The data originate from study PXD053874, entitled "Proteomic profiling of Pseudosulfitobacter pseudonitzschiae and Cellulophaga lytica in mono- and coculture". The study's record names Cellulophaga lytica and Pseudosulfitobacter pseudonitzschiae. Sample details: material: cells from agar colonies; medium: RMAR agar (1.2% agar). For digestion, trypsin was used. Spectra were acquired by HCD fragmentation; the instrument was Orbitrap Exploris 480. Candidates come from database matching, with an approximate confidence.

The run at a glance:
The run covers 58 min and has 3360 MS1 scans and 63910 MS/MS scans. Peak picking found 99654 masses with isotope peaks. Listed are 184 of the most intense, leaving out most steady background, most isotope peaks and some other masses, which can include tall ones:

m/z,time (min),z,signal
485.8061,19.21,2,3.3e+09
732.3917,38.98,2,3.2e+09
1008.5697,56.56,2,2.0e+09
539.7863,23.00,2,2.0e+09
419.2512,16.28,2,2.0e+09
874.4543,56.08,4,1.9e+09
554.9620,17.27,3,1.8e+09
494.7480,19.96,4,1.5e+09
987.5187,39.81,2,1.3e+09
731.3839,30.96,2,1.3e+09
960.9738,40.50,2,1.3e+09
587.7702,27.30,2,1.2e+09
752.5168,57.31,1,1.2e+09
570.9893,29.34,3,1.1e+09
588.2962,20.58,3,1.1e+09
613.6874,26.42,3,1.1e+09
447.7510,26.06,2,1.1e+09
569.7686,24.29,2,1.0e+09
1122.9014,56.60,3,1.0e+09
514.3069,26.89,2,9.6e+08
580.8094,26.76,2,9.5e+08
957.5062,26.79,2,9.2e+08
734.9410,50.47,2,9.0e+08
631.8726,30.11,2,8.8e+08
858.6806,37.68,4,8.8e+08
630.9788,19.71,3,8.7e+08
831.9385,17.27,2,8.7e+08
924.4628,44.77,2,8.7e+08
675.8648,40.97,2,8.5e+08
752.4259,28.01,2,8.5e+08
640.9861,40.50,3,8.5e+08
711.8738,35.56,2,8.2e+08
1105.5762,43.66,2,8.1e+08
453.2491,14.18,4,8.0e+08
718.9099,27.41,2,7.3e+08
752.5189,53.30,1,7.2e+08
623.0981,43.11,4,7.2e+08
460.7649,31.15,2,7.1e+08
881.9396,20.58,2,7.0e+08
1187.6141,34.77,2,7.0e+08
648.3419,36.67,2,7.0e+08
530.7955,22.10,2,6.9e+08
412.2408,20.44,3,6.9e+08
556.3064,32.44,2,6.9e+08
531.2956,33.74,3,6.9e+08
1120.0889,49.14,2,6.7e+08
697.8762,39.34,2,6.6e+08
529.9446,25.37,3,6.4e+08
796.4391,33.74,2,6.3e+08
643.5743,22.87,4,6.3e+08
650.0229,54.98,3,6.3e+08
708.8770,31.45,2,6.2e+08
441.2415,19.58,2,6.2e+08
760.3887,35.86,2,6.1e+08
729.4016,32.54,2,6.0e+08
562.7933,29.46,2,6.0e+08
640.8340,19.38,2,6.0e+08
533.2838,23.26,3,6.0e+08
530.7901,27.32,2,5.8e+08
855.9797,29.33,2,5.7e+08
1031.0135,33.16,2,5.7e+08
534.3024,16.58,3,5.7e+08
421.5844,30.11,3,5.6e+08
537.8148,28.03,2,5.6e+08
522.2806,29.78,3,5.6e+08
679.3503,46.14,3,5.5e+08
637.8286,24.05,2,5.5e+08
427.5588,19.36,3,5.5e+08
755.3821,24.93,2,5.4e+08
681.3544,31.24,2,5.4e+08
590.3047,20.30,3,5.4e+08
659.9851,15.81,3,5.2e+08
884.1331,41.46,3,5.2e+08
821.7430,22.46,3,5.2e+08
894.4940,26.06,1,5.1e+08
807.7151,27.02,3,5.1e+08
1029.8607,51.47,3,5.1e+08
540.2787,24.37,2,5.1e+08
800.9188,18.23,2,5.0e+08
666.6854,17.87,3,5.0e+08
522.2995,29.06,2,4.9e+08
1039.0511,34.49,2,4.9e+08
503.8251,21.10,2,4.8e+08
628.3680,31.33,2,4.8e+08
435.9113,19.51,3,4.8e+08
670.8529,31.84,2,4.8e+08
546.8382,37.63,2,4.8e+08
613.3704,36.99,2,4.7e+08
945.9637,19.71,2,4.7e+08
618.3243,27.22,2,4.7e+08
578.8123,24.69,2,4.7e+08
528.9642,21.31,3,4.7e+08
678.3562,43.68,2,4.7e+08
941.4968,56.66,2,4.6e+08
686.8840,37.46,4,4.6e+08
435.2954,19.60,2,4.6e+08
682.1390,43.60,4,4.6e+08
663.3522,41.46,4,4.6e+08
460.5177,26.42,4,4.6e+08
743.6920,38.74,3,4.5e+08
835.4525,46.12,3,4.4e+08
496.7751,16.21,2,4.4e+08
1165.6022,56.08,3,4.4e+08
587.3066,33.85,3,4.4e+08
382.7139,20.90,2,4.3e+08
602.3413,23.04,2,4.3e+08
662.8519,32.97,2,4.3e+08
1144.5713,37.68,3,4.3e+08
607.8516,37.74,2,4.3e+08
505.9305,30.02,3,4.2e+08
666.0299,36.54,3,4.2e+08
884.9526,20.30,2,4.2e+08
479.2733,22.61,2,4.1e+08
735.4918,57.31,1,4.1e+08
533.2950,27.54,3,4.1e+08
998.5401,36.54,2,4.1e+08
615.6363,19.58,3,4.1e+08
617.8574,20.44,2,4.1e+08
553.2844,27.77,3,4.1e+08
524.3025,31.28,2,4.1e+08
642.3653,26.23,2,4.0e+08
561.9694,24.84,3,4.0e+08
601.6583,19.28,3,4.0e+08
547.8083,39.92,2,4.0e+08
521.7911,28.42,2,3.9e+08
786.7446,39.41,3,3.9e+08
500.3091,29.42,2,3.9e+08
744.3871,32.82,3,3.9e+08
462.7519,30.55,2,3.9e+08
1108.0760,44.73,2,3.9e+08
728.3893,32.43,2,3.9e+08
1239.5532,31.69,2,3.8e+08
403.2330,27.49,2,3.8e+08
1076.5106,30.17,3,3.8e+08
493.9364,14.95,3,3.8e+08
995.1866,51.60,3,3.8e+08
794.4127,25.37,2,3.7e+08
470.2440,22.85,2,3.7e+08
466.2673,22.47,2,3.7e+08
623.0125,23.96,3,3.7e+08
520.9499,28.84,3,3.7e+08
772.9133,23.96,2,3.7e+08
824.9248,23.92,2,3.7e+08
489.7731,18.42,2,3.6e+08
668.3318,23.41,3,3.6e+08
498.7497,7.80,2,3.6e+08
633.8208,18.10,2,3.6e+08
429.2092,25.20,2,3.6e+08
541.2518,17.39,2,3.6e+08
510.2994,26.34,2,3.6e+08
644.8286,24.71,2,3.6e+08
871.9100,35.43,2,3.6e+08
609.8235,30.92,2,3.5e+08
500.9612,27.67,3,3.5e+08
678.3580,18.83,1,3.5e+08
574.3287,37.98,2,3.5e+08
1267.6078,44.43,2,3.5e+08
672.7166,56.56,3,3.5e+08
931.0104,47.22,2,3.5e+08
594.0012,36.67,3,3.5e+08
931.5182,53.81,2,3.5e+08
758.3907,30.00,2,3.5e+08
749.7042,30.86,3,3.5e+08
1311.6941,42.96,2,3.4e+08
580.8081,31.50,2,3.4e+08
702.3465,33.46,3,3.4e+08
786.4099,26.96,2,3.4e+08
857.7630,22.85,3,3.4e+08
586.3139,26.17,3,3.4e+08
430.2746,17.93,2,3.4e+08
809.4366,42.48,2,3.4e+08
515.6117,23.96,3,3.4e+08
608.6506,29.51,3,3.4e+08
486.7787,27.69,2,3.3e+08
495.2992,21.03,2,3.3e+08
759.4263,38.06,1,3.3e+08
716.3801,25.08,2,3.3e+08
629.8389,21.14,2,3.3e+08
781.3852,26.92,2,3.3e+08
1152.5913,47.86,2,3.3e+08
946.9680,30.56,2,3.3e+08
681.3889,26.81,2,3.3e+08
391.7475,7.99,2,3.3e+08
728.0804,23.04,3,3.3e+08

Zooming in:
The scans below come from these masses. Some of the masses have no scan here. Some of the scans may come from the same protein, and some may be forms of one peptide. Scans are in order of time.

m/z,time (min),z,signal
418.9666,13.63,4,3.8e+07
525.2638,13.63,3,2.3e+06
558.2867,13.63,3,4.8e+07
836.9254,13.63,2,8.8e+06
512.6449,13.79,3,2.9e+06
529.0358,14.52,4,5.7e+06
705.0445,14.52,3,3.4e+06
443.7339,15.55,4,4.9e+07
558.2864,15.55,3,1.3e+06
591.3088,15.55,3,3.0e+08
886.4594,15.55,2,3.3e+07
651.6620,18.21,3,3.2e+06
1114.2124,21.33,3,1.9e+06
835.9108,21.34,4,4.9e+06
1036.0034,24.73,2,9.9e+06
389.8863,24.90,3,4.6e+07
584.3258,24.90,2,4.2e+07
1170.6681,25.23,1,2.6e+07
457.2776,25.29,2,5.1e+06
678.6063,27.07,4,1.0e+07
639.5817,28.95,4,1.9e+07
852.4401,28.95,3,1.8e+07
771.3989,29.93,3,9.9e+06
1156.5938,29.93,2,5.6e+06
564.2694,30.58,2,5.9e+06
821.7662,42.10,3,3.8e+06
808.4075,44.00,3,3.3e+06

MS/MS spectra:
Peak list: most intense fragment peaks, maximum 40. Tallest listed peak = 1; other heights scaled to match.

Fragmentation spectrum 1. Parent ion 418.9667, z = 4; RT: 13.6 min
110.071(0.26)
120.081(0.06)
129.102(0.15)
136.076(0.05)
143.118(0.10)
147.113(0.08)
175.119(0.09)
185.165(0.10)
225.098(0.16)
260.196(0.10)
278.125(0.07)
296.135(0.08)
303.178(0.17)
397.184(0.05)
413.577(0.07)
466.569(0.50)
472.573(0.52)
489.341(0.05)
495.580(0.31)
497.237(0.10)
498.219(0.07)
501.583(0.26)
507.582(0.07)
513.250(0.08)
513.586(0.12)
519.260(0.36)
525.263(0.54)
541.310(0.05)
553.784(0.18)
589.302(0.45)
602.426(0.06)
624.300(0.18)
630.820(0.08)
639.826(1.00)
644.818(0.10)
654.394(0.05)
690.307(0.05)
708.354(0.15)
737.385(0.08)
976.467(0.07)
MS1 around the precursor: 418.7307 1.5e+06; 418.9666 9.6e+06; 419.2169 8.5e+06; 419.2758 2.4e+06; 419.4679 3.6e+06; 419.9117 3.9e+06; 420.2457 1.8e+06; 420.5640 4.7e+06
Annotated peaks:
* 110.07 = imm H
* 120.08 = imm F
* 143.12 = a2
* 175.12 = y1
* 225.10 = internal-SH
* 278.13 = internal-ASH-H2O
* 296.14 = internal-ASH
* 303.18 = y2
* 397.18 = internal-ASHT
* 472.57 = y11+++
* 497.24 = y7++
* 501.58 = y12+++
* 525.26 = y13+++
* 553.78 = y8++
* 589.30 = y9++
* 630.82 = y10-H2O++
* 639.83 = y10++
* 690.31 = y5
* 708.35 = y11++
Peptide: VASHTAIFREEEQR - 99%
Source protein: Small ribosomal subunit protein bS1 (Celly_0178, F0RGI8)

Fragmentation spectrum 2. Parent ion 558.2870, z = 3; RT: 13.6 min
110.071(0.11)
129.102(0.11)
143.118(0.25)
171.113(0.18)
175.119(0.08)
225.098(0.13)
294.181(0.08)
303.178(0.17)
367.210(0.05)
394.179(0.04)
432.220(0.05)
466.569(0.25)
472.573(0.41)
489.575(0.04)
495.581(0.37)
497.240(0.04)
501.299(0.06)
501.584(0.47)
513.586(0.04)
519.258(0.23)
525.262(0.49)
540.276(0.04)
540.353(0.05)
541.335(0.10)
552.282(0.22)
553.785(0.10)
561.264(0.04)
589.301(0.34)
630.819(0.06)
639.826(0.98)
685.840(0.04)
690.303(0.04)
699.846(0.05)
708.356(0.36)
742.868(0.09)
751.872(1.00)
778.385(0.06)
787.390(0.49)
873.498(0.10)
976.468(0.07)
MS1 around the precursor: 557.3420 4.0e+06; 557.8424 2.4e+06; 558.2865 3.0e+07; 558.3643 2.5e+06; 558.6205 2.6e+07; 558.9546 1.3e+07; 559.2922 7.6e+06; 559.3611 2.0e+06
The same neutral mass as scan 1, at another charge and at about the same time. The peaks in common include that scan's y7++, y8++, y9++, y10++, y11++, y11+++, y12+++ and y13+++.
Annotated peaks:
* 110.07 = imm H
* 143.12 = a2
* 171.11 = b2
* 175.12 = y1
* 225.10 = internal-SH
* 303.18 = y2
* 432.22 = y3
* 472.57 = y11+++
* 497.24 = y7++
* 501.58 = y12+++
* 525.26 = y13+++
* 552.28 = precursor-H2O+++
* 553.79 = y8++
* 561.26 = y4
* 589.30 = y9++
* 630.82 = y10-H2O++
* 639.83 = y10++
* 685.84 = b12++
* 690.30 = y5
* 699.85 = y11-NH3++
* 708.36 = y11++
* 742.87 = y12-H2O++
* 751.87 = y12++
* 778.39 = y13-H2O++
* 787.39 = y13++
Peptide: VASHTAIFREEEQR - 99%
Source protein: Small ribosomal subunit protein bS1 (Celly_0178, F0RGI8)

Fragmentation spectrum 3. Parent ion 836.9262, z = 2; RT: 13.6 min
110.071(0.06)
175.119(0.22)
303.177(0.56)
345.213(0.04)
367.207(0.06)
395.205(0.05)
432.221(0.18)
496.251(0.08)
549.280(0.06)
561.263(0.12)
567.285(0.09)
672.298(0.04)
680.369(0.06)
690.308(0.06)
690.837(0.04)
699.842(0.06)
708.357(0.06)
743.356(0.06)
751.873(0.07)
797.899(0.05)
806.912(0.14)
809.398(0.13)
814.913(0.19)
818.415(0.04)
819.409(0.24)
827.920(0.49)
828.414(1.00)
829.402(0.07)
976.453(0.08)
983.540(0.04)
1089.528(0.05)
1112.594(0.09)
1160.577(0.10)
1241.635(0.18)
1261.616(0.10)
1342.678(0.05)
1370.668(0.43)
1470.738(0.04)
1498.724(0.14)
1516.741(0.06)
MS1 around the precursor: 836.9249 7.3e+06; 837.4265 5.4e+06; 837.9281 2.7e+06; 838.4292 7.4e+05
Same neutral mass as scan 1, at another charge and at about the same time. Shared peaks include that scan's y1, y2, y5 and y11++.
Annotated peaks:
* 110.07 = imm H
* 175.12 = y1
* 303.18 = y2
* 367.21 = a4
* 395.21 = b4
* 432.22 = y3
* 496.25 = b5
* 549.28 = b6-H2O
* 561.26 = y4
* 567.29 = b6
* 672.30 = y5-H2O
* 680.37 = b7
* 690.31 = y5
* 699.84 = y11-NH3++
* 708.36 = y11++
* 743.36 = y12-NH3++
* 751.87 = y12++
* 827.92 = precursor-H2O++
* 828.41 = precursor-NH3++
* 976.45 = y7-NH3
* 983.54 = b9
* 1089.53 = y8-NH3
* 1112.59 = b10
* 1160.58 = y9-NH3
* 1241.64 = b11
* 1261.62 = y10-NH3
* 1342.68 = a12
* 1370.67 = b12
* 1470.74 = a13
* 1498.72 = b13
Peptide: VASHTAIFREEEQR - 99%
Source protein: Small ribosomal subunit protein bS1 (Celly_0178, F0RGI8)

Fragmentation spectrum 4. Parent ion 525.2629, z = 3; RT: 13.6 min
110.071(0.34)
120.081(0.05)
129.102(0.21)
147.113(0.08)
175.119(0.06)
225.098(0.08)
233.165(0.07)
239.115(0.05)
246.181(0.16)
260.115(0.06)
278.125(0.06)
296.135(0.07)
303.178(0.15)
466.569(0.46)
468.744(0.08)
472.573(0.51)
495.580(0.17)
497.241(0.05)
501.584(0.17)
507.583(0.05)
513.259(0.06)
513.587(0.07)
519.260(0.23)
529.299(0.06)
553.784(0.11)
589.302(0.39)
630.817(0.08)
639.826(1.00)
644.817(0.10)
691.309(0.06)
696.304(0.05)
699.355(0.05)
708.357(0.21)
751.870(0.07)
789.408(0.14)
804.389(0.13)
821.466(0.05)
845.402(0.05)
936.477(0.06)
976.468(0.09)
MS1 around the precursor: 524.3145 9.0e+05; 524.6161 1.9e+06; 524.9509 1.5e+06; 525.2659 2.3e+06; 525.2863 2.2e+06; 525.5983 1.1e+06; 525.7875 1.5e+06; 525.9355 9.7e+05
Against scan 1, the neutral mass is about 99.07 Da lighter. The two peak together, so the shorter may have broken off the longer in the ion source. The peaks in common include scan 1's y2, y7++, y8++, y9++, y10++, y11++, y11+++ and y12+++.
Annotated peaks:
* 110.07 = imm H
* 120.08 = imm F
* 175.12 = y1
* 225.10 = internal-SH
* 239.12 = internal-HT
* 278.13 = b3-H2O
* 296.14 = b3
* 303.18 = y2
* 472.57 = y11+++
* 497.24 = y7++
* 501.58 = y12+++
* 519.26 = precursor-H2O+++
* 553.78 = y8++
* 589.30 = y9++
* 630.82 = y10-H2O++
* 639.83 = y10++
* 699.36 = y11-H2O++
* 708.36 = y11++
* 751.87 = y12++
Peptide: ASHTAIFREEEQR - 99%
Source protein: Small ribosomal subunit protein bS1 (Celly_0178, F0RGI8)

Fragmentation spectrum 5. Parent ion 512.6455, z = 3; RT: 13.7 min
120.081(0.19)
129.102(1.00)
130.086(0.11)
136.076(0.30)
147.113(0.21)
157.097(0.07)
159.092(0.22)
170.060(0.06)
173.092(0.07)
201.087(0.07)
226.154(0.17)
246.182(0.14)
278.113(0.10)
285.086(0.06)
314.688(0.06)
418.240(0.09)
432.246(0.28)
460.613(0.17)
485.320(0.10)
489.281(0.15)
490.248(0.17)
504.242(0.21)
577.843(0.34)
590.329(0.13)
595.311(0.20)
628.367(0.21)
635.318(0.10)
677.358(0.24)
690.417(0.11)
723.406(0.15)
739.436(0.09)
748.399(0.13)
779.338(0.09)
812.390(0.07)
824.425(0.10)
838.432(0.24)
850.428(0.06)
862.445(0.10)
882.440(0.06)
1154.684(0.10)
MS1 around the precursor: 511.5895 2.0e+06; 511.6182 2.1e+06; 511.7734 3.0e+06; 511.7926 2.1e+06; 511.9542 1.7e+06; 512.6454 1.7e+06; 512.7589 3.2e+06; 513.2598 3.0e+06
Annotated peaks:
* 129.10 = a2
* 130.09 = y1-NH3
* 147.11 = y1
* 157.10 = b2
* 226.15 = a3
* 314.69 = y6++
* 432.25 = y4
* 460.61 = y13+++
* 577.84 = y11++
* 628.37 = y6
* 690.42 = y13++
* 739.44 = y7-NH3
* 1154.68 = y11
Peptide: GVPKPTLSKPVPSTK - 90%
Source protein: Organic solvent tolerance-like N-terminal domain-containing protein (Celly_0280, F0RH77)

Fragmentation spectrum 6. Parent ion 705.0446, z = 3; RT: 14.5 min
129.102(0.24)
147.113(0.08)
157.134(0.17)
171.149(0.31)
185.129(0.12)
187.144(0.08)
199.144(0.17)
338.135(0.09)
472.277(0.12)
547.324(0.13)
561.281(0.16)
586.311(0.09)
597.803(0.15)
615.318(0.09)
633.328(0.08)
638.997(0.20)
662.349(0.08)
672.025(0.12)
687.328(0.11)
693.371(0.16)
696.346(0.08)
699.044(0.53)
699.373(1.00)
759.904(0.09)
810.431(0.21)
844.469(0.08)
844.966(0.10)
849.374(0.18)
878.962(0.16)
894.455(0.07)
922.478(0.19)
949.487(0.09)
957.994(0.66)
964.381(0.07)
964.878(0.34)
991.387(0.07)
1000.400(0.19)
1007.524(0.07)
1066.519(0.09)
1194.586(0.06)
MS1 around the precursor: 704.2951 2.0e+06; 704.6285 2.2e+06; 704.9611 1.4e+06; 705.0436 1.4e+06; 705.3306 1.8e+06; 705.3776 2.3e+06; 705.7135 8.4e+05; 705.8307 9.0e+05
Annotated peaks:
* 129.10 = y1-H2O
* 147.11 = y1
* 157.13 = internal-AI-CO
* 171.15 = a2
* 185.13 = internal-AI
* 199.14 = b2
* 615.32 = y15+++
* 639.00 = y16+++
* 662.35 = b12-NH3++
* 672.03 = y17+++
* 699.04 = precursor-H2O+++
* 699.37 = precursor-NH3+++
* 759.90 = y12++
* 810.43 = y13++
* 878.96 = y14++
* 922.48 = y15++
* 949.49 = y16-NH3++
* 957.99 = y16++
* 1007.52 = y17++
Peptide: VVASHTAIFREEEQRNVK - 90%
Source protein: Small ribosomal subunit protein bS1 (Celly_0178, F0RGI8)

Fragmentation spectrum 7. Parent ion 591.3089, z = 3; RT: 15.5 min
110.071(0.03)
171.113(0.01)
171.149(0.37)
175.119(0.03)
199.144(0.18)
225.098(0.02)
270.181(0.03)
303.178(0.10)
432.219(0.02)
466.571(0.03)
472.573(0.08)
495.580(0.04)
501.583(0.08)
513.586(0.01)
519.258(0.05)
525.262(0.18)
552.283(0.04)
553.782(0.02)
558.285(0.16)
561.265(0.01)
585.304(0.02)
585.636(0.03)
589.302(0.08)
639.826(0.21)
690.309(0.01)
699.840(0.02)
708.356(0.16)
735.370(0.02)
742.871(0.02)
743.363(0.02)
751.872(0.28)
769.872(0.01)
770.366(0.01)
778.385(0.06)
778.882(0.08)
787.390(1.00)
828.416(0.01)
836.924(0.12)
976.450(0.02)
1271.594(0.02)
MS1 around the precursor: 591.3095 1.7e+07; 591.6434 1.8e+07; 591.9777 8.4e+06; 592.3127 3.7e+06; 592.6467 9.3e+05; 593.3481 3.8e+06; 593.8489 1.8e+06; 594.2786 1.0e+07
Against scan 2, the neutral mass is about 99.07 Da heavier. Recurring here: that scan's y8++, y9++, y10++, y11++, y12++, y12+++, y13++ and y13+++. Moved by the same mass, divided by the ion's charge: that scan's b2 to 270.18 (b3 here), b12++ to 735.37 (b13++ here).
Annotated peaks:
* 110.07 = imm H
* 171.11 = internal-VA
* 171.15 = a2
* 175.12 = y1
* 199.14 = b2
* 225.10 = internal-SH
* 270.18 = b3
* 303.18 = y2
* 432.22 = y3
* 501.58 = y12+++
* 525.26 = y13+++
* 553.78 = y8++
* 558.29 = y14+++
* 561.27 = y4
* 585.30 = precursor-H2O+++
* 585.64 = precursor-NH3+++
* 589.30 = y9++
* 639.83 = y10++
* 690.31 = y5
* 699.84 = y11-NH3++
* 708.36 = y11++
* 735.37 = b13++
* 742.87 = y12-H2O++
* 743.36 = y12-NH3++
* 751.87 = y12++
* 778.39 = y13-H2O++
* 778.88 = y13-NH3++
* 787.39 = y13++
* 828.42 = y14-NH3++
* 836.92 = y14++
* 976.45 = y7-NH3
Peptide: VVASHTAIFREEEQR - 99%
Source protein: Small ribosomal subunit protein bS1 (Celly_0178, F0RGI8)

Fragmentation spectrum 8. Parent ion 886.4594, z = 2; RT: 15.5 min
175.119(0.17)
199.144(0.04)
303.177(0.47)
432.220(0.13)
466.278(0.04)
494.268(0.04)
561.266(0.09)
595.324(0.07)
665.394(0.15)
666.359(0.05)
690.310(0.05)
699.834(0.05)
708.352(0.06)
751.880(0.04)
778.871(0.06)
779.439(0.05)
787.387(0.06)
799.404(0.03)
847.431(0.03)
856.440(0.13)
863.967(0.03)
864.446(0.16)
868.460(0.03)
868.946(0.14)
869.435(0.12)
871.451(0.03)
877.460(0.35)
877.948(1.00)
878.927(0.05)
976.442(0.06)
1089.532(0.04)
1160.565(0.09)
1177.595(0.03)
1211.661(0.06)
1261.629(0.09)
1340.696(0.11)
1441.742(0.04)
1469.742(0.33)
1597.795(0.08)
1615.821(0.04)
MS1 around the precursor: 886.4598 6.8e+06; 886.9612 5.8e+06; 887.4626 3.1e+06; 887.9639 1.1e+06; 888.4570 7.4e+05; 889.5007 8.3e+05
Same neutral mass as scan 7, at another charge and at about the same time. The peaks in common include scan 7's y1, y2, y3, y4, y5, y11++, y12++ and y13++.
Annotated peaks:
* 175.12 = y1
* 199.14 = b2
* 303.18 = y2
* 432.22 = y3
* 466.28 = a5
* 494.27 = b5
* 561.27 = y4
* 595.32 = b6
* 666.36 = b7
* 690.31 = y5
* 699.83 = y11-NH3++
* 708.35 = y11++
* 751.88 = y12++
* 778.87 = y13-NH3++
* 779.44 = b8
* 787.39 = y13++
* 799.40 = b14++
* 877.46 = precursor-H2O++
* 877.95 = precursor-NH3++
* 976.44 = y7-NH3
* 1089.53 = y8-NH3
* 1160.57 = y9-NH3
* 1177.60 = y9
* 1211.66 = b11
* 1261.63 = y10-NH3
* 1340.70 = b12
* 1441.74 = a13
* 1469.74 = b13
* 1597.80 = b14
Peptide: VVASHTAIFREEEQR - 99%
Source protein: Small ribosomal subunit protein bS1 (Celly_0178, F0RGI8)

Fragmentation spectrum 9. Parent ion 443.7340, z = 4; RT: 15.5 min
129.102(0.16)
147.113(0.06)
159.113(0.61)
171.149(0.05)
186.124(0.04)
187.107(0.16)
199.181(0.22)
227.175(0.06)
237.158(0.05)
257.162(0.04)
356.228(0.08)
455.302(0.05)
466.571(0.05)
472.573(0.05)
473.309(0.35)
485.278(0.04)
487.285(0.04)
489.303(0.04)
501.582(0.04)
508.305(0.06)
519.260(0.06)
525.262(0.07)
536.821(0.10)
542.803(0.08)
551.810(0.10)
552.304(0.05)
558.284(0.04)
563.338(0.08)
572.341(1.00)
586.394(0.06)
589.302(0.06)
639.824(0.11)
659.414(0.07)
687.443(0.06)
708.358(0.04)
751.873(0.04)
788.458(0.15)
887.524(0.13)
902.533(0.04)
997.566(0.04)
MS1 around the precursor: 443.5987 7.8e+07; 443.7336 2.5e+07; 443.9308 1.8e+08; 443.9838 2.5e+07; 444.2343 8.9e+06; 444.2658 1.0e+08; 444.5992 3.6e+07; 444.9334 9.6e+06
The same neutral mass as scan 7, in a different charge state and at about the same time. Shared peaks include scan 7's y9++, y10++, y11++, y12++, y12+++, y13+++ and y14+++.
Annotated peaks:
* 171.15 = a2
* 472.57 = y11+++
* 501.58 = y12+++
* 525.26 = y13+++
* 558.28 = y14+++
* 589.30 = y9++
* 639.82 = y10++
* 708.36 = y11++
* 751.87 = y12++
Peptide: VVASHTAIFREEEQR - 90%
Source protein: Small ribosomal subunit protein bS1 (Celly_0178, F0RGI8)
Probable second peptide in the scan: LIEANTTIPTKK (3+, m/z 443.60): y1 147.11, b2 227.18, y4 473.31, y5 586.39, y6 687.44, y8 902.53

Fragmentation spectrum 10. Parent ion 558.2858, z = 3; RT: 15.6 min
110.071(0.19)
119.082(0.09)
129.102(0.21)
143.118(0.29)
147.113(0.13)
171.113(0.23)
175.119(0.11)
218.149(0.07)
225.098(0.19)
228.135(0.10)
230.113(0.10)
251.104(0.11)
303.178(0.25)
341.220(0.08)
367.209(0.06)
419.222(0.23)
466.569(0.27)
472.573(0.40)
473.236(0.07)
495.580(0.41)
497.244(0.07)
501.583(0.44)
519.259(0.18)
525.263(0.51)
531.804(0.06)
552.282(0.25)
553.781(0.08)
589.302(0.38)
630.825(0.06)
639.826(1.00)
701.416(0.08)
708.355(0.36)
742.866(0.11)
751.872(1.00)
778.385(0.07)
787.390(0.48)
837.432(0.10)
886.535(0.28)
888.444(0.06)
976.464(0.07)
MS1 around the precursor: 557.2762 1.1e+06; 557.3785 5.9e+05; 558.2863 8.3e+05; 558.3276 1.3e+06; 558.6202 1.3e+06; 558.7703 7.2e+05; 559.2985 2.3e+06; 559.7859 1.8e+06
Same neutral mass as scan 1, in a different charge state, but 2 min later. The peaks in common include scan 1's y7++, y8++, y9++, y10++, y11++, y11+++, y12+++ and y13+++.
Annotated peaks:
* 110.07 = imm H
* 143.12 = a2
* 171.11 = b2
* 175.12 = y1
* 225.10 = internal-SH
* 303.18 = y2
* 472.57 = y11+++
* 497.24 = y7++
* 501.58 = y12+++
* 525.26 = y13+++
* 552.28 = precursor-H2O+++
* 553.78 = y8++
* 589.30 = y9++
* 630.83 = y10-H2O++
* 639.83 = y10++
* 708.36 = y11++
* 742.87 = y12-H2O++
* 751.87 = y12++
* 778.39 = y13-H2O++
* 787.39 = y13++
Peptide: VASHTAIFREEEQR - 99%
Source protein: Small ribosomal subunit protein bS1 (Celly_0178, F0RGI8)

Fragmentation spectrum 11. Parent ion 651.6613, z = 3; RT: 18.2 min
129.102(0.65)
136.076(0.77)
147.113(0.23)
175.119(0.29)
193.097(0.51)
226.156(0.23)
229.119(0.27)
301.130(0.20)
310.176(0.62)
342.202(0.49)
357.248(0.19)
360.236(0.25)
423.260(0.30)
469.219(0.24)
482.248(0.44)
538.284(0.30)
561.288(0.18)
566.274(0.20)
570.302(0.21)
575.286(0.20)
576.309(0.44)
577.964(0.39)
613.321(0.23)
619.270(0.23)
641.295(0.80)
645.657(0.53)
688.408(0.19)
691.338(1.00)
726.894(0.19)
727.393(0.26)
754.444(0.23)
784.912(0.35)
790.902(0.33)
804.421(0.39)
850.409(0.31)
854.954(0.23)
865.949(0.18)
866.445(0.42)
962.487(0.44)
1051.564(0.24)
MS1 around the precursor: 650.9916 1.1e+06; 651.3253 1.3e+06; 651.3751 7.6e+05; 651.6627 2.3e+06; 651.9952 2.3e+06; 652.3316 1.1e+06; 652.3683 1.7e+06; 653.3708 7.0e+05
Annotated peaks:
* 136.08 = imm Y
* 175.12 = y1
* 193.10 = a2
* 561.29 = y10-NH3++
* 688.41 = y6
* 726.89 = y13++
* 727.39 = y13++ M+1
* 865.95 = y15++
* 866.45 = y15++ M+1
Peptide: GYYDSKVETGYGIKNTR as its M+2 isotope - 60%
Source protein: Organic solvent tolerance-like N-terminal domain-containing protein (Celly_0280, F0RH77), if the peptide is right

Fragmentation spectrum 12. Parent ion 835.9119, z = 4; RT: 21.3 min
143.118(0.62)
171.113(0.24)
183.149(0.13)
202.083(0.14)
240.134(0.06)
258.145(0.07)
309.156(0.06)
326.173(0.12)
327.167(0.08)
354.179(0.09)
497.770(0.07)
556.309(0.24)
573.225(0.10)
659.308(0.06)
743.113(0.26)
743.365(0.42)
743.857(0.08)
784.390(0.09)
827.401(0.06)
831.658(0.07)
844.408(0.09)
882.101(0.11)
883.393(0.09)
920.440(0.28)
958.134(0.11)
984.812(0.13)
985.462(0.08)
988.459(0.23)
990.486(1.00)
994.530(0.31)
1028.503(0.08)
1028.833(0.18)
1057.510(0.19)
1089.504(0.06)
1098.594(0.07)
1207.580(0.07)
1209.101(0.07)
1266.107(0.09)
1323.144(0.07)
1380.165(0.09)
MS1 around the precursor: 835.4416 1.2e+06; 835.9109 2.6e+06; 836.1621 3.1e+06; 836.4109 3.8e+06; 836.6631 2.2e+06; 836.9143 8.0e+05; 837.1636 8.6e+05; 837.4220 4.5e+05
Annotated peaks:
* 143.12 = a2
* 171.11 = b2
* 202.08 = internal-SN
* 240.13 = b3-H2O
* 258.15 = b3
* 309.16 = internal-NPP
* 326.17 = internal-PID
* 327.17 = y6-NH3++
* 354.18 = b4-H2O
* 497.77 = y9++
* 556.31 = y5
* 784.39 = y7
* 831.66 = precursor-NH3++++
* 844.41 = y22+++
* 882.10 = y23+++
* 920.44 = y24+++
* 958.13 = y25+++
* 990.49 = y26+++
* 994.53 = y9
* 1028.50 = y27+++
* 1028.83 = y27+++ M+1
* 1057.51 = y28+++
* 1266.11 = y22++
* 1380.17 = y24++
Peptide: GISNPIDIDAEEQERHKNQGDPINNPPNTK - 90%
Source protein: Organic solvent tolerance-like N-terminal domain-containing protein (Celly_0280, F0RH77)

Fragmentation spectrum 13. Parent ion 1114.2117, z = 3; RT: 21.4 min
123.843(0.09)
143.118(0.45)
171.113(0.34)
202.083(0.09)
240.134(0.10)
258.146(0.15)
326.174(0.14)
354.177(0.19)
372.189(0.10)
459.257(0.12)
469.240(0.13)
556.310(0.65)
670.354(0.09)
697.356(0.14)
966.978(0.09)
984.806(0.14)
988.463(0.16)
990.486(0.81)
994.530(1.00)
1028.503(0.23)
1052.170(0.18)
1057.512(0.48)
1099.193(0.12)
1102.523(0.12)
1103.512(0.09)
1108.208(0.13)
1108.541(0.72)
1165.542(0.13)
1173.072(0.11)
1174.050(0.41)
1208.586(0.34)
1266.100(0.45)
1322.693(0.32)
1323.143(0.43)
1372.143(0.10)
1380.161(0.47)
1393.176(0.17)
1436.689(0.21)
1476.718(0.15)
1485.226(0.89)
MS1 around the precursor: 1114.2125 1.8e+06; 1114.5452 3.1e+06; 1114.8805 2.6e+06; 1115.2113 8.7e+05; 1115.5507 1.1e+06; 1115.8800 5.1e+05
Same neutral mass as scan 12, in a different charge state and at about the same time. The peaks in common include that scan's b2, b3, y5, y9, y22++, y24++, y27+++ and y28+++.
Annotated peaks:
* 143.12 = a2
* 171.11 = b2
* 202.08 = internal-SN
* 240.13 = b3-H2O
* 258.15 = b3
* 326.17 = internal-PID
* 354.18 = b4-H2O
* 372.19 = b4
* 459.26 = y4
* 469.24 = b5
* 556.31 = y5
* 670.35 = y6
* 697.36 = b7
* 966.98 = b17++
* 994.53 = y9
* 1028.50 = y27+++
* 1057.51 = y28+++
* 1108.21 = precursor-H2O+++
* 1108.54 = y19++
* 1165.54 = b21-NH3++
* 1173.07 = y20++
* 1174.05 = b21++
* 1208.59 = y21++
* 1266.10 = y22++
* 1380.16 = y24++
* 1393.18 = b25++
* 1436.69 = y25++
* 1476.72 = y26-NH3++
* 1485.23 = y26++
Peptide: GISNPIDIDAEEQERHKNQGDPINNPPNTK - 99%
Source protein: Organic solvent tolerance-like N-terminal domain-containing protein (Celly_0280, F0RH77)

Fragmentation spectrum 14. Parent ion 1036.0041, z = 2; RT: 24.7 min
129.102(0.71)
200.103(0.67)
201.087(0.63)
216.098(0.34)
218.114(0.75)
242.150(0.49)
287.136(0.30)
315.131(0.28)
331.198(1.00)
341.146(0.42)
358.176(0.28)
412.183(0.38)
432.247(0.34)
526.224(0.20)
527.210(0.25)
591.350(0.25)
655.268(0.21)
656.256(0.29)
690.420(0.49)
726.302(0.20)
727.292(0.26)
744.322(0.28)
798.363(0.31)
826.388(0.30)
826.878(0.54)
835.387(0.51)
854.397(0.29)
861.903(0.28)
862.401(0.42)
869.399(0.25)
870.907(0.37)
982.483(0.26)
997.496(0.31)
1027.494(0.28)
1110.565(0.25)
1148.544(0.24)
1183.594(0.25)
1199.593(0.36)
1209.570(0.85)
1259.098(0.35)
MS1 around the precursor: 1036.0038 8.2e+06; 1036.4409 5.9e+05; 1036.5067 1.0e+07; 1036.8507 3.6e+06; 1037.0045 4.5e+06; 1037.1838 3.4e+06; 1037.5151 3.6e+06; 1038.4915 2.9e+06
Annotated peaks:
* 200.10 = y2-H2O
* 201.09 = y2-NH3
* 216.10 = b2
* 218.11 = y2
* 242.15 = internal-LQ
* 287.14 = b3
* 315.13 = internal-ANE
* 331.20 = y3
* 341.15 = b4-NH3
* 358.18 = b4
* 412.18 = b5-NH3
* 526.22 = b6-H2O
* 527.21 = b6-NH3
* 655.27 = b7-H2O
* 656.26 = b7-NH3
* 726.30 = b8-H2O
* 727.29 = b8-NH3
* 744.32 = b8
* 826.39 = b17-H2O++
* 826.88 = b17-NH3++
* 835.39 = b17++
* 854.40 = b9-H2O
* 861.90 = b18-H2O++
* 862.40 = b18-NH3++
* 870.91 = b18++
* 1027.49 = precursor-NH3++
* 1183.59 = b12
* 1199.59 = y12
Peptide: QSAAADEAKPTLGDANEALQA - 90%
Source protein: Small ribosomal subunit protein bS1 (Celly_0178, F0RGI8)

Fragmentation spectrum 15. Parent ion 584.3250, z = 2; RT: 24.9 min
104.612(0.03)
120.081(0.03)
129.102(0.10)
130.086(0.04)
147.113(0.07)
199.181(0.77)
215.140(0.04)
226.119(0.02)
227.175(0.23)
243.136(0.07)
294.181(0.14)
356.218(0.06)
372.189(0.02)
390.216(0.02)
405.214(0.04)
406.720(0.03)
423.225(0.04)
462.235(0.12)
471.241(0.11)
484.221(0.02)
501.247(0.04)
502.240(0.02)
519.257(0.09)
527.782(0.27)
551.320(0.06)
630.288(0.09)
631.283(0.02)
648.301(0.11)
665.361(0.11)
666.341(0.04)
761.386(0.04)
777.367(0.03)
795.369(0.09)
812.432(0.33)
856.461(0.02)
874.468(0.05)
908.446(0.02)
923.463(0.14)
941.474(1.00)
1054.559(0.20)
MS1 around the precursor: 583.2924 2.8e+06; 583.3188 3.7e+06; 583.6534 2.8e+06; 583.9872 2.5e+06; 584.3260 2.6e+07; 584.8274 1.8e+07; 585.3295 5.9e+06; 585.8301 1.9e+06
Annotated peaks:
* 120.08 = imm F
* 129.10 = y1-H2O
* 130.09 = y1-NH3
* 147.11 = y1
* 199.18 = a2
* 215.14 = internal-IE-CO
* 227.18 = b2
* 243.14 = internal-IE
* 294.18 = y2
* 356.22 = b3
* 372.19 = internal-NKE
* 390.22 = internal-FNK
* 405.21 = y3-H2O
* 406.72 = y6++
* 423.23 = y3
* 462.24 = y7-H2O++
* 471.24 = y7++
* 519.26 = internal-EFNK
* 527.78 = y8++
* 551.32 = y4
* 665.36 = y5
* 812.43 = y6
* 856.46 = b7-H2O
* 874.47 = b7
* 923.46 = y7-H2O
* 941.47 = y7
* 1054.56 = y8
Peptide: IIEFNKEFK - 99%
Source protein: Small ribosomal subunit protein bS1 (Celly_0178, F0RGI8)

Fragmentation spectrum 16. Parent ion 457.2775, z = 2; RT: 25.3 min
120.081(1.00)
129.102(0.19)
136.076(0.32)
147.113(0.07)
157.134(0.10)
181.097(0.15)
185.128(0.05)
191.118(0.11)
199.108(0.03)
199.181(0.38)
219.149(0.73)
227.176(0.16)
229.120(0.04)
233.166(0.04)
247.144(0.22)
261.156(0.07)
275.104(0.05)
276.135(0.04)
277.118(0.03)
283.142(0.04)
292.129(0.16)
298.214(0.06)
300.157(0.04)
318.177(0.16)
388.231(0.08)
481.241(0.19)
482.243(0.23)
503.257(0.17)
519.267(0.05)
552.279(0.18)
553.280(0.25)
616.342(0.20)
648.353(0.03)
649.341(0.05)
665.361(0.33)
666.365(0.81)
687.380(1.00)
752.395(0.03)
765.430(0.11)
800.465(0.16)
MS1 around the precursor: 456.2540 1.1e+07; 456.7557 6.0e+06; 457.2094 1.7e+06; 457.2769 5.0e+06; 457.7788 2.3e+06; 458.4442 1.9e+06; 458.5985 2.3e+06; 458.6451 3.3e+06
Annotated peaks:
* 199.18 = a2
* 227.18 = b2
* 298.21 = b3
* 300.16 = internal-AID
* 388.23 = y3
* 503.26 = y4
* 616.34 = y5
* 687.38 = y6
* 800.47 = y7
Peptide: LLAIDNVR - 99%
Source protein: Organic solvent tolerance-like N-terminal domain-containing protein (Celly_0280, F0RH77)
Probable second peptide in the scan: FVLAYGNK (2+, m/z 456.25): y1 147.11, b2 247.14, y2 261.16, y3 318.18, y4 481.24, y5 552.28, y6 665.36

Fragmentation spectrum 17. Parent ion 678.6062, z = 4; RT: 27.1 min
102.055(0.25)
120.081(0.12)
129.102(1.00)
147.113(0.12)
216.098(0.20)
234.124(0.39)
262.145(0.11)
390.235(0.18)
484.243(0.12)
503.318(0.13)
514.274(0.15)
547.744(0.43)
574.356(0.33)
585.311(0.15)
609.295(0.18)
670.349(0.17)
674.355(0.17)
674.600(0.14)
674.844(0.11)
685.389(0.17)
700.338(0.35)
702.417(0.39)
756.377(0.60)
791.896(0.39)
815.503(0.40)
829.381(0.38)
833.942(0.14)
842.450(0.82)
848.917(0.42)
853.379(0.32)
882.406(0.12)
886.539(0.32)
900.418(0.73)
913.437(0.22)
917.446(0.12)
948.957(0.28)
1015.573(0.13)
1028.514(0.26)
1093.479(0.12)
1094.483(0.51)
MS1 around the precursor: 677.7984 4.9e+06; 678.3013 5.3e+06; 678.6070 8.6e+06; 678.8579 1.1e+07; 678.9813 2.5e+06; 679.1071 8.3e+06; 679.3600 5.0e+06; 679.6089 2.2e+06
Annotated peaks:
* 102.06 = imm E
* 129.10 = y1-H2O
* 147.11 = y1
* 216.10 = internal-QS
* 390.24 = y3
* 484.24 = internal-PTLGD
* 503.32 = y4
* 514.27 = b5
* 574.36 = y5
* 585.31 = b6
* 609.30 = b18+++
* 670.35 = b13++
* 674.36 = precursor-NH3++++
* 674.60 = precursor-NH3++++ M+1
* 685.39 = y6-NH3
* 700.34 = b7
* 702.42 = y6
* 756.38 = b15++
* 791.90 = b16++
* 815.50 = y7
* 829.38 = b8
* 833.94 = y16-NH3++
* 842.45 = y16++
* 848.92 = b17++
* 882.41 = b9-H2O
* 886.54 = y8
* 900.42 = b9
* 913.44 = b18++
* 948.96 = b19++
* 1015.57 = y9
* 1028.51 = b10
Peptide: RQSAAADEAKPTLGDANEALQALKDK - 99%
Source protein: Small ribosomal subunit protein bS1 (Celly_0178, F0RGI8)

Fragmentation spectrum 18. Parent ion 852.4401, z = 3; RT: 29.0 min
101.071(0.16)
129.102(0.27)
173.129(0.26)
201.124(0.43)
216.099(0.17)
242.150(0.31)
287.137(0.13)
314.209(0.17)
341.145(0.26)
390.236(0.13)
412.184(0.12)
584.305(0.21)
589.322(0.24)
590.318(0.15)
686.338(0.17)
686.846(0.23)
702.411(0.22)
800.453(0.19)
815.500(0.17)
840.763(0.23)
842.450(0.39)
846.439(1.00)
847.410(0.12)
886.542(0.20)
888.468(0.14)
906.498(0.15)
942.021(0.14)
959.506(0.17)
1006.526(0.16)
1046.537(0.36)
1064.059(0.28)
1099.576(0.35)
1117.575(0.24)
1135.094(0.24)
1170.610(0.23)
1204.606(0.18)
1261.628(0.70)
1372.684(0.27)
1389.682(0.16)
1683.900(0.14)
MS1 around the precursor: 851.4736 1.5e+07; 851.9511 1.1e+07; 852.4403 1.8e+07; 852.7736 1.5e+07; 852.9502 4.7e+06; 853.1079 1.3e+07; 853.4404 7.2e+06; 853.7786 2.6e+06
Compared with scan 17, the neutral mass is about 156.10 Da lighter. The peaks in common include that scan's y3, y6, y7, y8 and y16++.
Annotated peaks:
* 101.07 = a1
* 129.10 = y1-H2O
* 216.10 = b2
* 242.15 = internal-LQ
* 287.14 = b3
* 341.15 = b4-NH3
* 390.24 = y3
* 412.18 = b5-NH3
* 702.41 = y6
* 815.50 = y7
* 842.45 = y16++
* 846.44 = precursor-H2O+++
* 886.54 = y8
* 906.50 = y17++
* 942.02 = y18++
* 1006.53 = y19++
* 1064.06 = y20++
* 1099.58 = y21++
* 1135.09 = y22++
* 1170.61 = y23++
* 1683.90 = y16
Peptide: QSAAADEAKPTLGDANEALQALKDK - 99%
Source protein: Small ribosomal subunit protein bS1 (Celly_0178, F0RGI8)

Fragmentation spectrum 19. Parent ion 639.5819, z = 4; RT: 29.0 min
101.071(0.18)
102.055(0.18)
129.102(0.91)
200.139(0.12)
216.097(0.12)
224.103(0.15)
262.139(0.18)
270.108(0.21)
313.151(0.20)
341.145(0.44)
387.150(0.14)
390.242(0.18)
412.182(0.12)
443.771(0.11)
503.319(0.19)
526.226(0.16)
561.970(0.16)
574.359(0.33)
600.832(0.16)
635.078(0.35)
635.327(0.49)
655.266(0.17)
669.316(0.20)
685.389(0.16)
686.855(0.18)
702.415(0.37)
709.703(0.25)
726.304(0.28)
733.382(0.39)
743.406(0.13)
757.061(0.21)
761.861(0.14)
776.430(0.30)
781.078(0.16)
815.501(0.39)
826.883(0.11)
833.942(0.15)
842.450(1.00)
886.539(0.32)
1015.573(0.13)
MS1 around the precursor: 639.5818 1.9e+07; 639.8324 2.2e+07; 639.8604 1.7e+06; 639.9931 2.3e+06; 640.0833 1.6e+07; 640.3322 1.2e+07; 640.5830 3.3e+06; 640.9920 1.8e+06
The same neutral mass as scan 18, at another charge and at about the same time. Recurring here: that scan's b2, y6, y7, y8 and y16++.
Annotated peaks:
* 101.07 = a1
* 102.06 = imm E
* 129.10 = y1-H2O
* 200.14 = internal-AK
* 216.10 = b2
* 262.14 = y2
* 270.11 = b3-NH3
* 341.15 = b4-NH3
* 387.15 = internal-AADE
* 412.18 = b5-NH3
* 443.77 = y8++
* 503.32 = y4
* 526.23 = b6-H2O
* 561.97 = y16+++
* 574.36 = y5
* 600.83 = y11++
* 635.08 = precursor-H2O++++
* 635.33 = precursor-NH3++++
* 655.27 = b7-H2O
* 669.32 = b14-H2O++
* 685.39 = y6-NH3
* 686.86 = y13++
* 702.42 = y6
* 709.70 = y20+++
* 726.30 = b8-H2O
* 733.38 = y21+++
* 743.41 = y14++
* 757.06 = y22+++
* 761.86 = b16-H2O++
* 815.50 = y7
* 826.88 = b17-NH3++
* 833.94 = y16-NH3++
* 842.45 = y16++
* 886.54 = y8
* 1015.57 = y9
Peptide: QSAAADEAKPTLGDANEALQALKDK - 99%
Source protein: Small ribosomal subunit protein bS1 (Celly_0178, F0RGI8)

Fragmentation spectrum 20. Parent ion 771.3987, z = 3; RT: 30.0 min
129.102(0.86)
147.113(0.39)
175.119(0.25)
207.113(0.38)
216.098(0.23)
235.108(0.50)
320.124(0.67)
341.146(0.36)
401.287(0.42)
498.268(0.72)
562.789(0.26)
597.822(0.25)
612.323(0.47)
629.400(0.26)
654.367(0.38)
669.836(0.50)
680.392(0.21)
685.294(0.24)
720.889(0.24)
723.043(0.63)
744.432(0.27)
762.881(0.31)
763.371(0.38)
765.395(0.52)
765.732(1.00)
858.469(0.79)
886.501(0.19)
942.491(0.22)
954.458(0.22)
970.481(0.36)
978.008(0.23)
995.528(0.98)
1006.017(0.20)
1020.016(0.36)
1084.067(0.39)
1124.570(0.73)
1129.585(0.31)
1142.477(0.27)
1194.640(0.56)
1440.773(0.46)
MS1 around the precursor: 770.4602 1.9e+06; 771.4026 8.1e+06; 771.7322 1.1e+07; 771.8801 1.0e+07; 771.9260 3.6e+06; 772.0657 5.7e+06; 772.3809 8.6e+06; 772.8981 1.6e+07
Compared with scan 18, the neutral mass is about 243.12 Da lighter. Recurring here: scan 18's b2. Shifted by that mass, divided by the ion's charge: scan 18's y3 to 147.11 (y1 here), y16 to 1440.77 (y14 here), y16++ to 720.89 (y14++ here), y20++ to 942.49 (y18++ here), y21++ to 978.01 (y19++ here).
Annotated peaks:
* 129.10 = y1-H2O
* 147.11 = y1
* 216.10 = b2
* 341.15 = b4-NH3
* 720.89 = y14++
* 765.40 = precursor-H2O+++
* 765.73 = precursor-H2O+++ M+1
* 886.50 = y8
* 942.49 = y18++
* 978.01 = y19++
* 1129.59 = y11
* 1440.77 = y14
Peptide: QSAAADEAKPTLGDANEALQALK - 90%
Source protein: Small ribosomal subunit protein bS1 (Celly_0178, F0RGI8)
Probable second peptide in the scan: GFDVEHNDIDLIR (2+, m/z 771.88): y1 175.12, b3 320.12, y3 401.29, y5 629.40, b6 685.29, y7 858.47, y8 995.53, y9 1124.57, b10 1142.48

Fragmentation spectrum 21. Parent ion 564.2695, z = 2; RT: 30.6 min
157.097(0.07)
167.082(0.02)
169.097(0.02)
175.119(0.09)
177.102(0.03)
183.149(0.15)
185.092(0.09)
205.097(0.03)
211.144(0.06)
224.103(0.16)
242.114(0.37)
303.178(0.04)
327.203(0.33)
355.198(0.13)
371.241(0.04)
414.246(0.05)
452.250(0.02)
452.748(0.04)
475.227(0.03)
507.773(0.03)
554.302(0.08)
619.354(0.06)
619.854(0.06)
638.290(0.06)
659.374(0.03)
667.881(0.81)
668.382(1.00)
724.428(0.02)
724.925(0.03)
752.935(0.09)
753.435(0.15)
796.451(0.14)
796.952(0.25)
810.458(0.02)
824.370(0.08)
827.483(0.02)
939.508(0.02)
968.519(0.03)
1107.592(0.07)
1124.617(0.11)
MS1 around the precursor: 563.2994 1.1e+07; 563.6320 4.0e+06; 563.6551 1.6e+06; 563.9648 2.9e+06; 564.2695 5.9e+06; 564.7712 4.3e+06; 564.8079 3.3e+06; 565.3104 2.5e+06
Annotated peaks:
* 175.12 = y1
* 177.10 = a2
* 205.10 = b2
* 303.18 = y2
* 475.23 = y4
* 638.29 = y5
* 824.37 = y6
Peptide: GFVWYGDQR - 90%
Source protein: Organic solvent tolerance-like N-terminal domain-containing protein (Celly_0280, F0RH77)

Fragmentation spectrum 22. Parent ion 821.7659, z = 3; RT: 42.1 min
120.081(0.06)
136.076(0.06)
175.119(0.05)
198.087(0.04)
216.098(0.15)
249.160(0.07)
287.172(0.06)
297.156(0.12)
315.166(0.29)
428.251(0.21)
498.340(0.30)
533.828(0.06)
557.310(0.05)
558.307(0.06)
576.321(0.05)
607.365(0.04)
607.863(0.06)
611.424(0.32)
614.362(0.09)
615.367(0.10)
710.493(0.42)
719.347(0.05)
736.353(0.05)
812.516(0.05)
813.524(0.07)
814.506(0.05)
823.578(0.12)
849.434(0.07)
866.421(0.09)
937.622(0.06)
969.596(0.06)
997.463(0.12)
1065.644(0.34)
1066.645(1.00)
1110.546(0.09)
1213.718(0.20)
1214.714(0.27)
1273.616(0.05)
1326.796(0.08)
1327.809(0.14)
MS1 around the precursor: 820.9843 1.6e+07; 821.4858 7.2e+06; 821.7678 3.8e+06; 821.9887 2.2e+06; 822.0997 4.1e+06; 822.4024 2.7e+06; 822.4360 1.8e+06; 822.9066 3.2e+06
Annotated peaks:
* 120.08 = imm F
* 136.08 = imm Y
* 175.12 = y1
* 249.16 = a2
* 498.34 = y4
* 611.42 = y5
* 710.49 = y6
* 736.35 = b6
* 823.58 = y7
* 849.43 = b7
* 937.62 = y8
Peptide: IYTKDDIFGEDDNNLVLPIIR - 90%
Source protein: Organic solvent tolerance-like N-terminal domain-containing protein (Celly_0280, F0RH77)
Probable second peptide in the scan: NTVLFPGVVVPITAGR (2+, m/z 820.48): b2 216.10, b3 315.17, b4 428.25, y6 614.36, y11 1065.64

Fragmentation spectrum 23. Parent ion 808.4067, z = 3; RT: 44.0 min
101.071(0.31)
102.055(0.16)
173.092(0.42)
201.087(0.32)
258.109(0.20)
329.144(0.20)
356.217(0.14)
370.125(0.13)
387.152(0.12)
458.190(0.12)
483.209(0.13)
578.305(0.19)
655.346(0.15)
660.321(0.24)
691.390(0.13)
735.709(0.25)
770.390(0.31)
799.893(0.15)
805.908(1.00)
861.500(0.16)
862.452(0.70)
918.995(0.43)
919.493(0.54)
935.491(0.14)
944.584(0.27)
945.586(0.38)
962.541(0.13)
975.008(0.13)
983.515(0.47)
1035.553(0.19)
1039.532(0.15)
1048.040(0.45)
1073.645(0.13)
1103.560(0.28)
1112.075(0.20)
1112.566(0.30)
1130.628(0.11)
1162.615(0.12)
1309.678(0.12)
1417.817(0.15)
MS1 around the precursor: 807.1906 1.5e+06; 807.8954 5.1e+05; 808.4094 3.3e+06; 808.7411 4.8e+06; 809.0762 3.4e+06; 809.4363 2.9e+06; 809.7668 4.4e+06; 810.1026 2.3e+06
Annotated peaks: -
Peptide: none found

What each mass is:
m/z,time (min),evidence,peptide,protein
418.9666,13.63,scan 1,VASHTAIFREEEQR,Small ribosomal subunit protein bS1 (F0RGI8)
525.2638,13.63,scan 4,ASHTAIFREEEQR,Small ribosomal subunit protein bS1 (F0RGI8)
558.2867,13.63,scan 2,VASHTAIFREEEQR,Small ribosomal subunit protein bS1 (F0RGI8)
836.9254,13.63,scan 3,VASHTAIFREEEQR,Small ribosomal subunit protein bS1 (F0RGI8)
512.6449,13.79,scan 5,GVPKPTLSKPVPSTK,Organic solvent tolerance-like N-terminal domain-containing protein (F0RH77)
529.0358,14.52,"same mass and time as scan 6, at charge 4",VVASHTAIFREEEQRNVK,Small ribosomal subunit protein bS1 (F0RGI8)
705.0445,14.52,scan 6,VVASHTAIFREEEQRNVK,Small ribosomal subunit protein bS1 (F0RGI8)
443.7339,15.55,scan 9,VVASHTAIFREEEQR,Small ribosomal subunit protein bS1 (F0RGI8)
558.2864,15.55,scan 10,VASHTAIFREEEQR,Small ribosomal subunit protein bS1 (F0RGI8)
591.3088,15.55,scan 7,VVASHTAIFREEEQR,Small ribosomal subunit protein bS1 (F0RGI8)
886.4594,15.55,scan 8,VVASHTAIFREEEQR,Small ribosomal subunit protein bS1 (F0RGI8)
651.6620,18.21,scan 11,GYYDSKVETGYGIKNTR as its M+2 isotope (uncertain),"Organic solvent tolerance-like N-terminal domain-containing protein (F0RH77), if the peptide is right"
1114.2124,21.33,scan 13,GISNPIDIDAEEQERHKNQGDPINNPPNTK,Organic solvent tolerance-like N-terminal domain-containing protein (F0RH77)
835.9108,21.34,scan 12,GISNPIDIDAEEQERHKNQGDPINNPPNTK,Organic solvent tolerance-like N-terminal domain-containing protein (F0RH77)
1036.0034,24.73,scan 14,QSAAADEAKPTLGDANEALQA,Small ribosomal subunit protein bS1 (F0RGI8)
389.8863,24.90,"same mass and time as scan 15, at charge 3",IIEFNKEFK,Small ribosomal subunit protein bS1 (F0RGI8)
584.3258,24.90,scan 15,IIEFNKEFK,Small ribosomal subunit protein bS1 (F0RGI8)
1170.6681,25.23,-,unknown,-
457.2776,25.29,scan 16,LLAIDNVR,Organic solvent tolerance-like N-terminal domain-containing protein (F0RH77)
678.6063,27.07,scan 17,RQSAAADEAKPTLGDANEALQALKDK,Small ribosomal subunit protein bS1 (F0RGI8)
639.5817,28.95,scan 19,QSAAADEAKPTLGDANEALQALKDK,Small ribosomal subunit protein bS1 (F0RGI8)
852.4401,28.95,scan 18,QSAAADEAKPTLGDANEALQALKDK,Small ribosomal subunit protein bS1 (F0RGI8)
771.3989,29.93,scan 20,QSAAADEAKPTLGDANEALQALK,Small ribosomal subunit protein bS1 (F0RGI8)
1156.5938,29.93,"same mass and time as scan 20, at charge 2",QSAAADEAKPTLGDANEALQALK,Small ribosomal subunit protein bS1 (F0RGI8)
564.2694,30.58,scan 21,GFVWYGDQR,Organic solvent tolerance-like N-terminal domain-containing protein (F0RH77)
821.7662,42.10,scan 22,IYTKDDIFGEDDNNLVLPIIR,Organic solvent tolerance-like N-terminal domain-containing protein (F0RH77)
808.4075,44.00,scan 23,unknown,-

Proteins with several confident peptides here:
- Scans 1, 2, 3, 4, 6, 7, 8, 9, 10, 14, 15, 17, 18, 19 and 20: 9 peptides of Small ribosomal subunit protein bS1 (Celly_0178, F0RGI8). These scans cover residues 546-554, 556-573 and 578-603 of its 610 residues.
- Scans 5, 12, 13, 16, 21 and 22: 5 peptides of Organic solvent tolerance-like N-terminal domain-containing protein (Celly_0280, F0RH77). These scans cover residues 81-88, 491-550 and 556-570 of its 575 residues. Scan 11 may belong here too.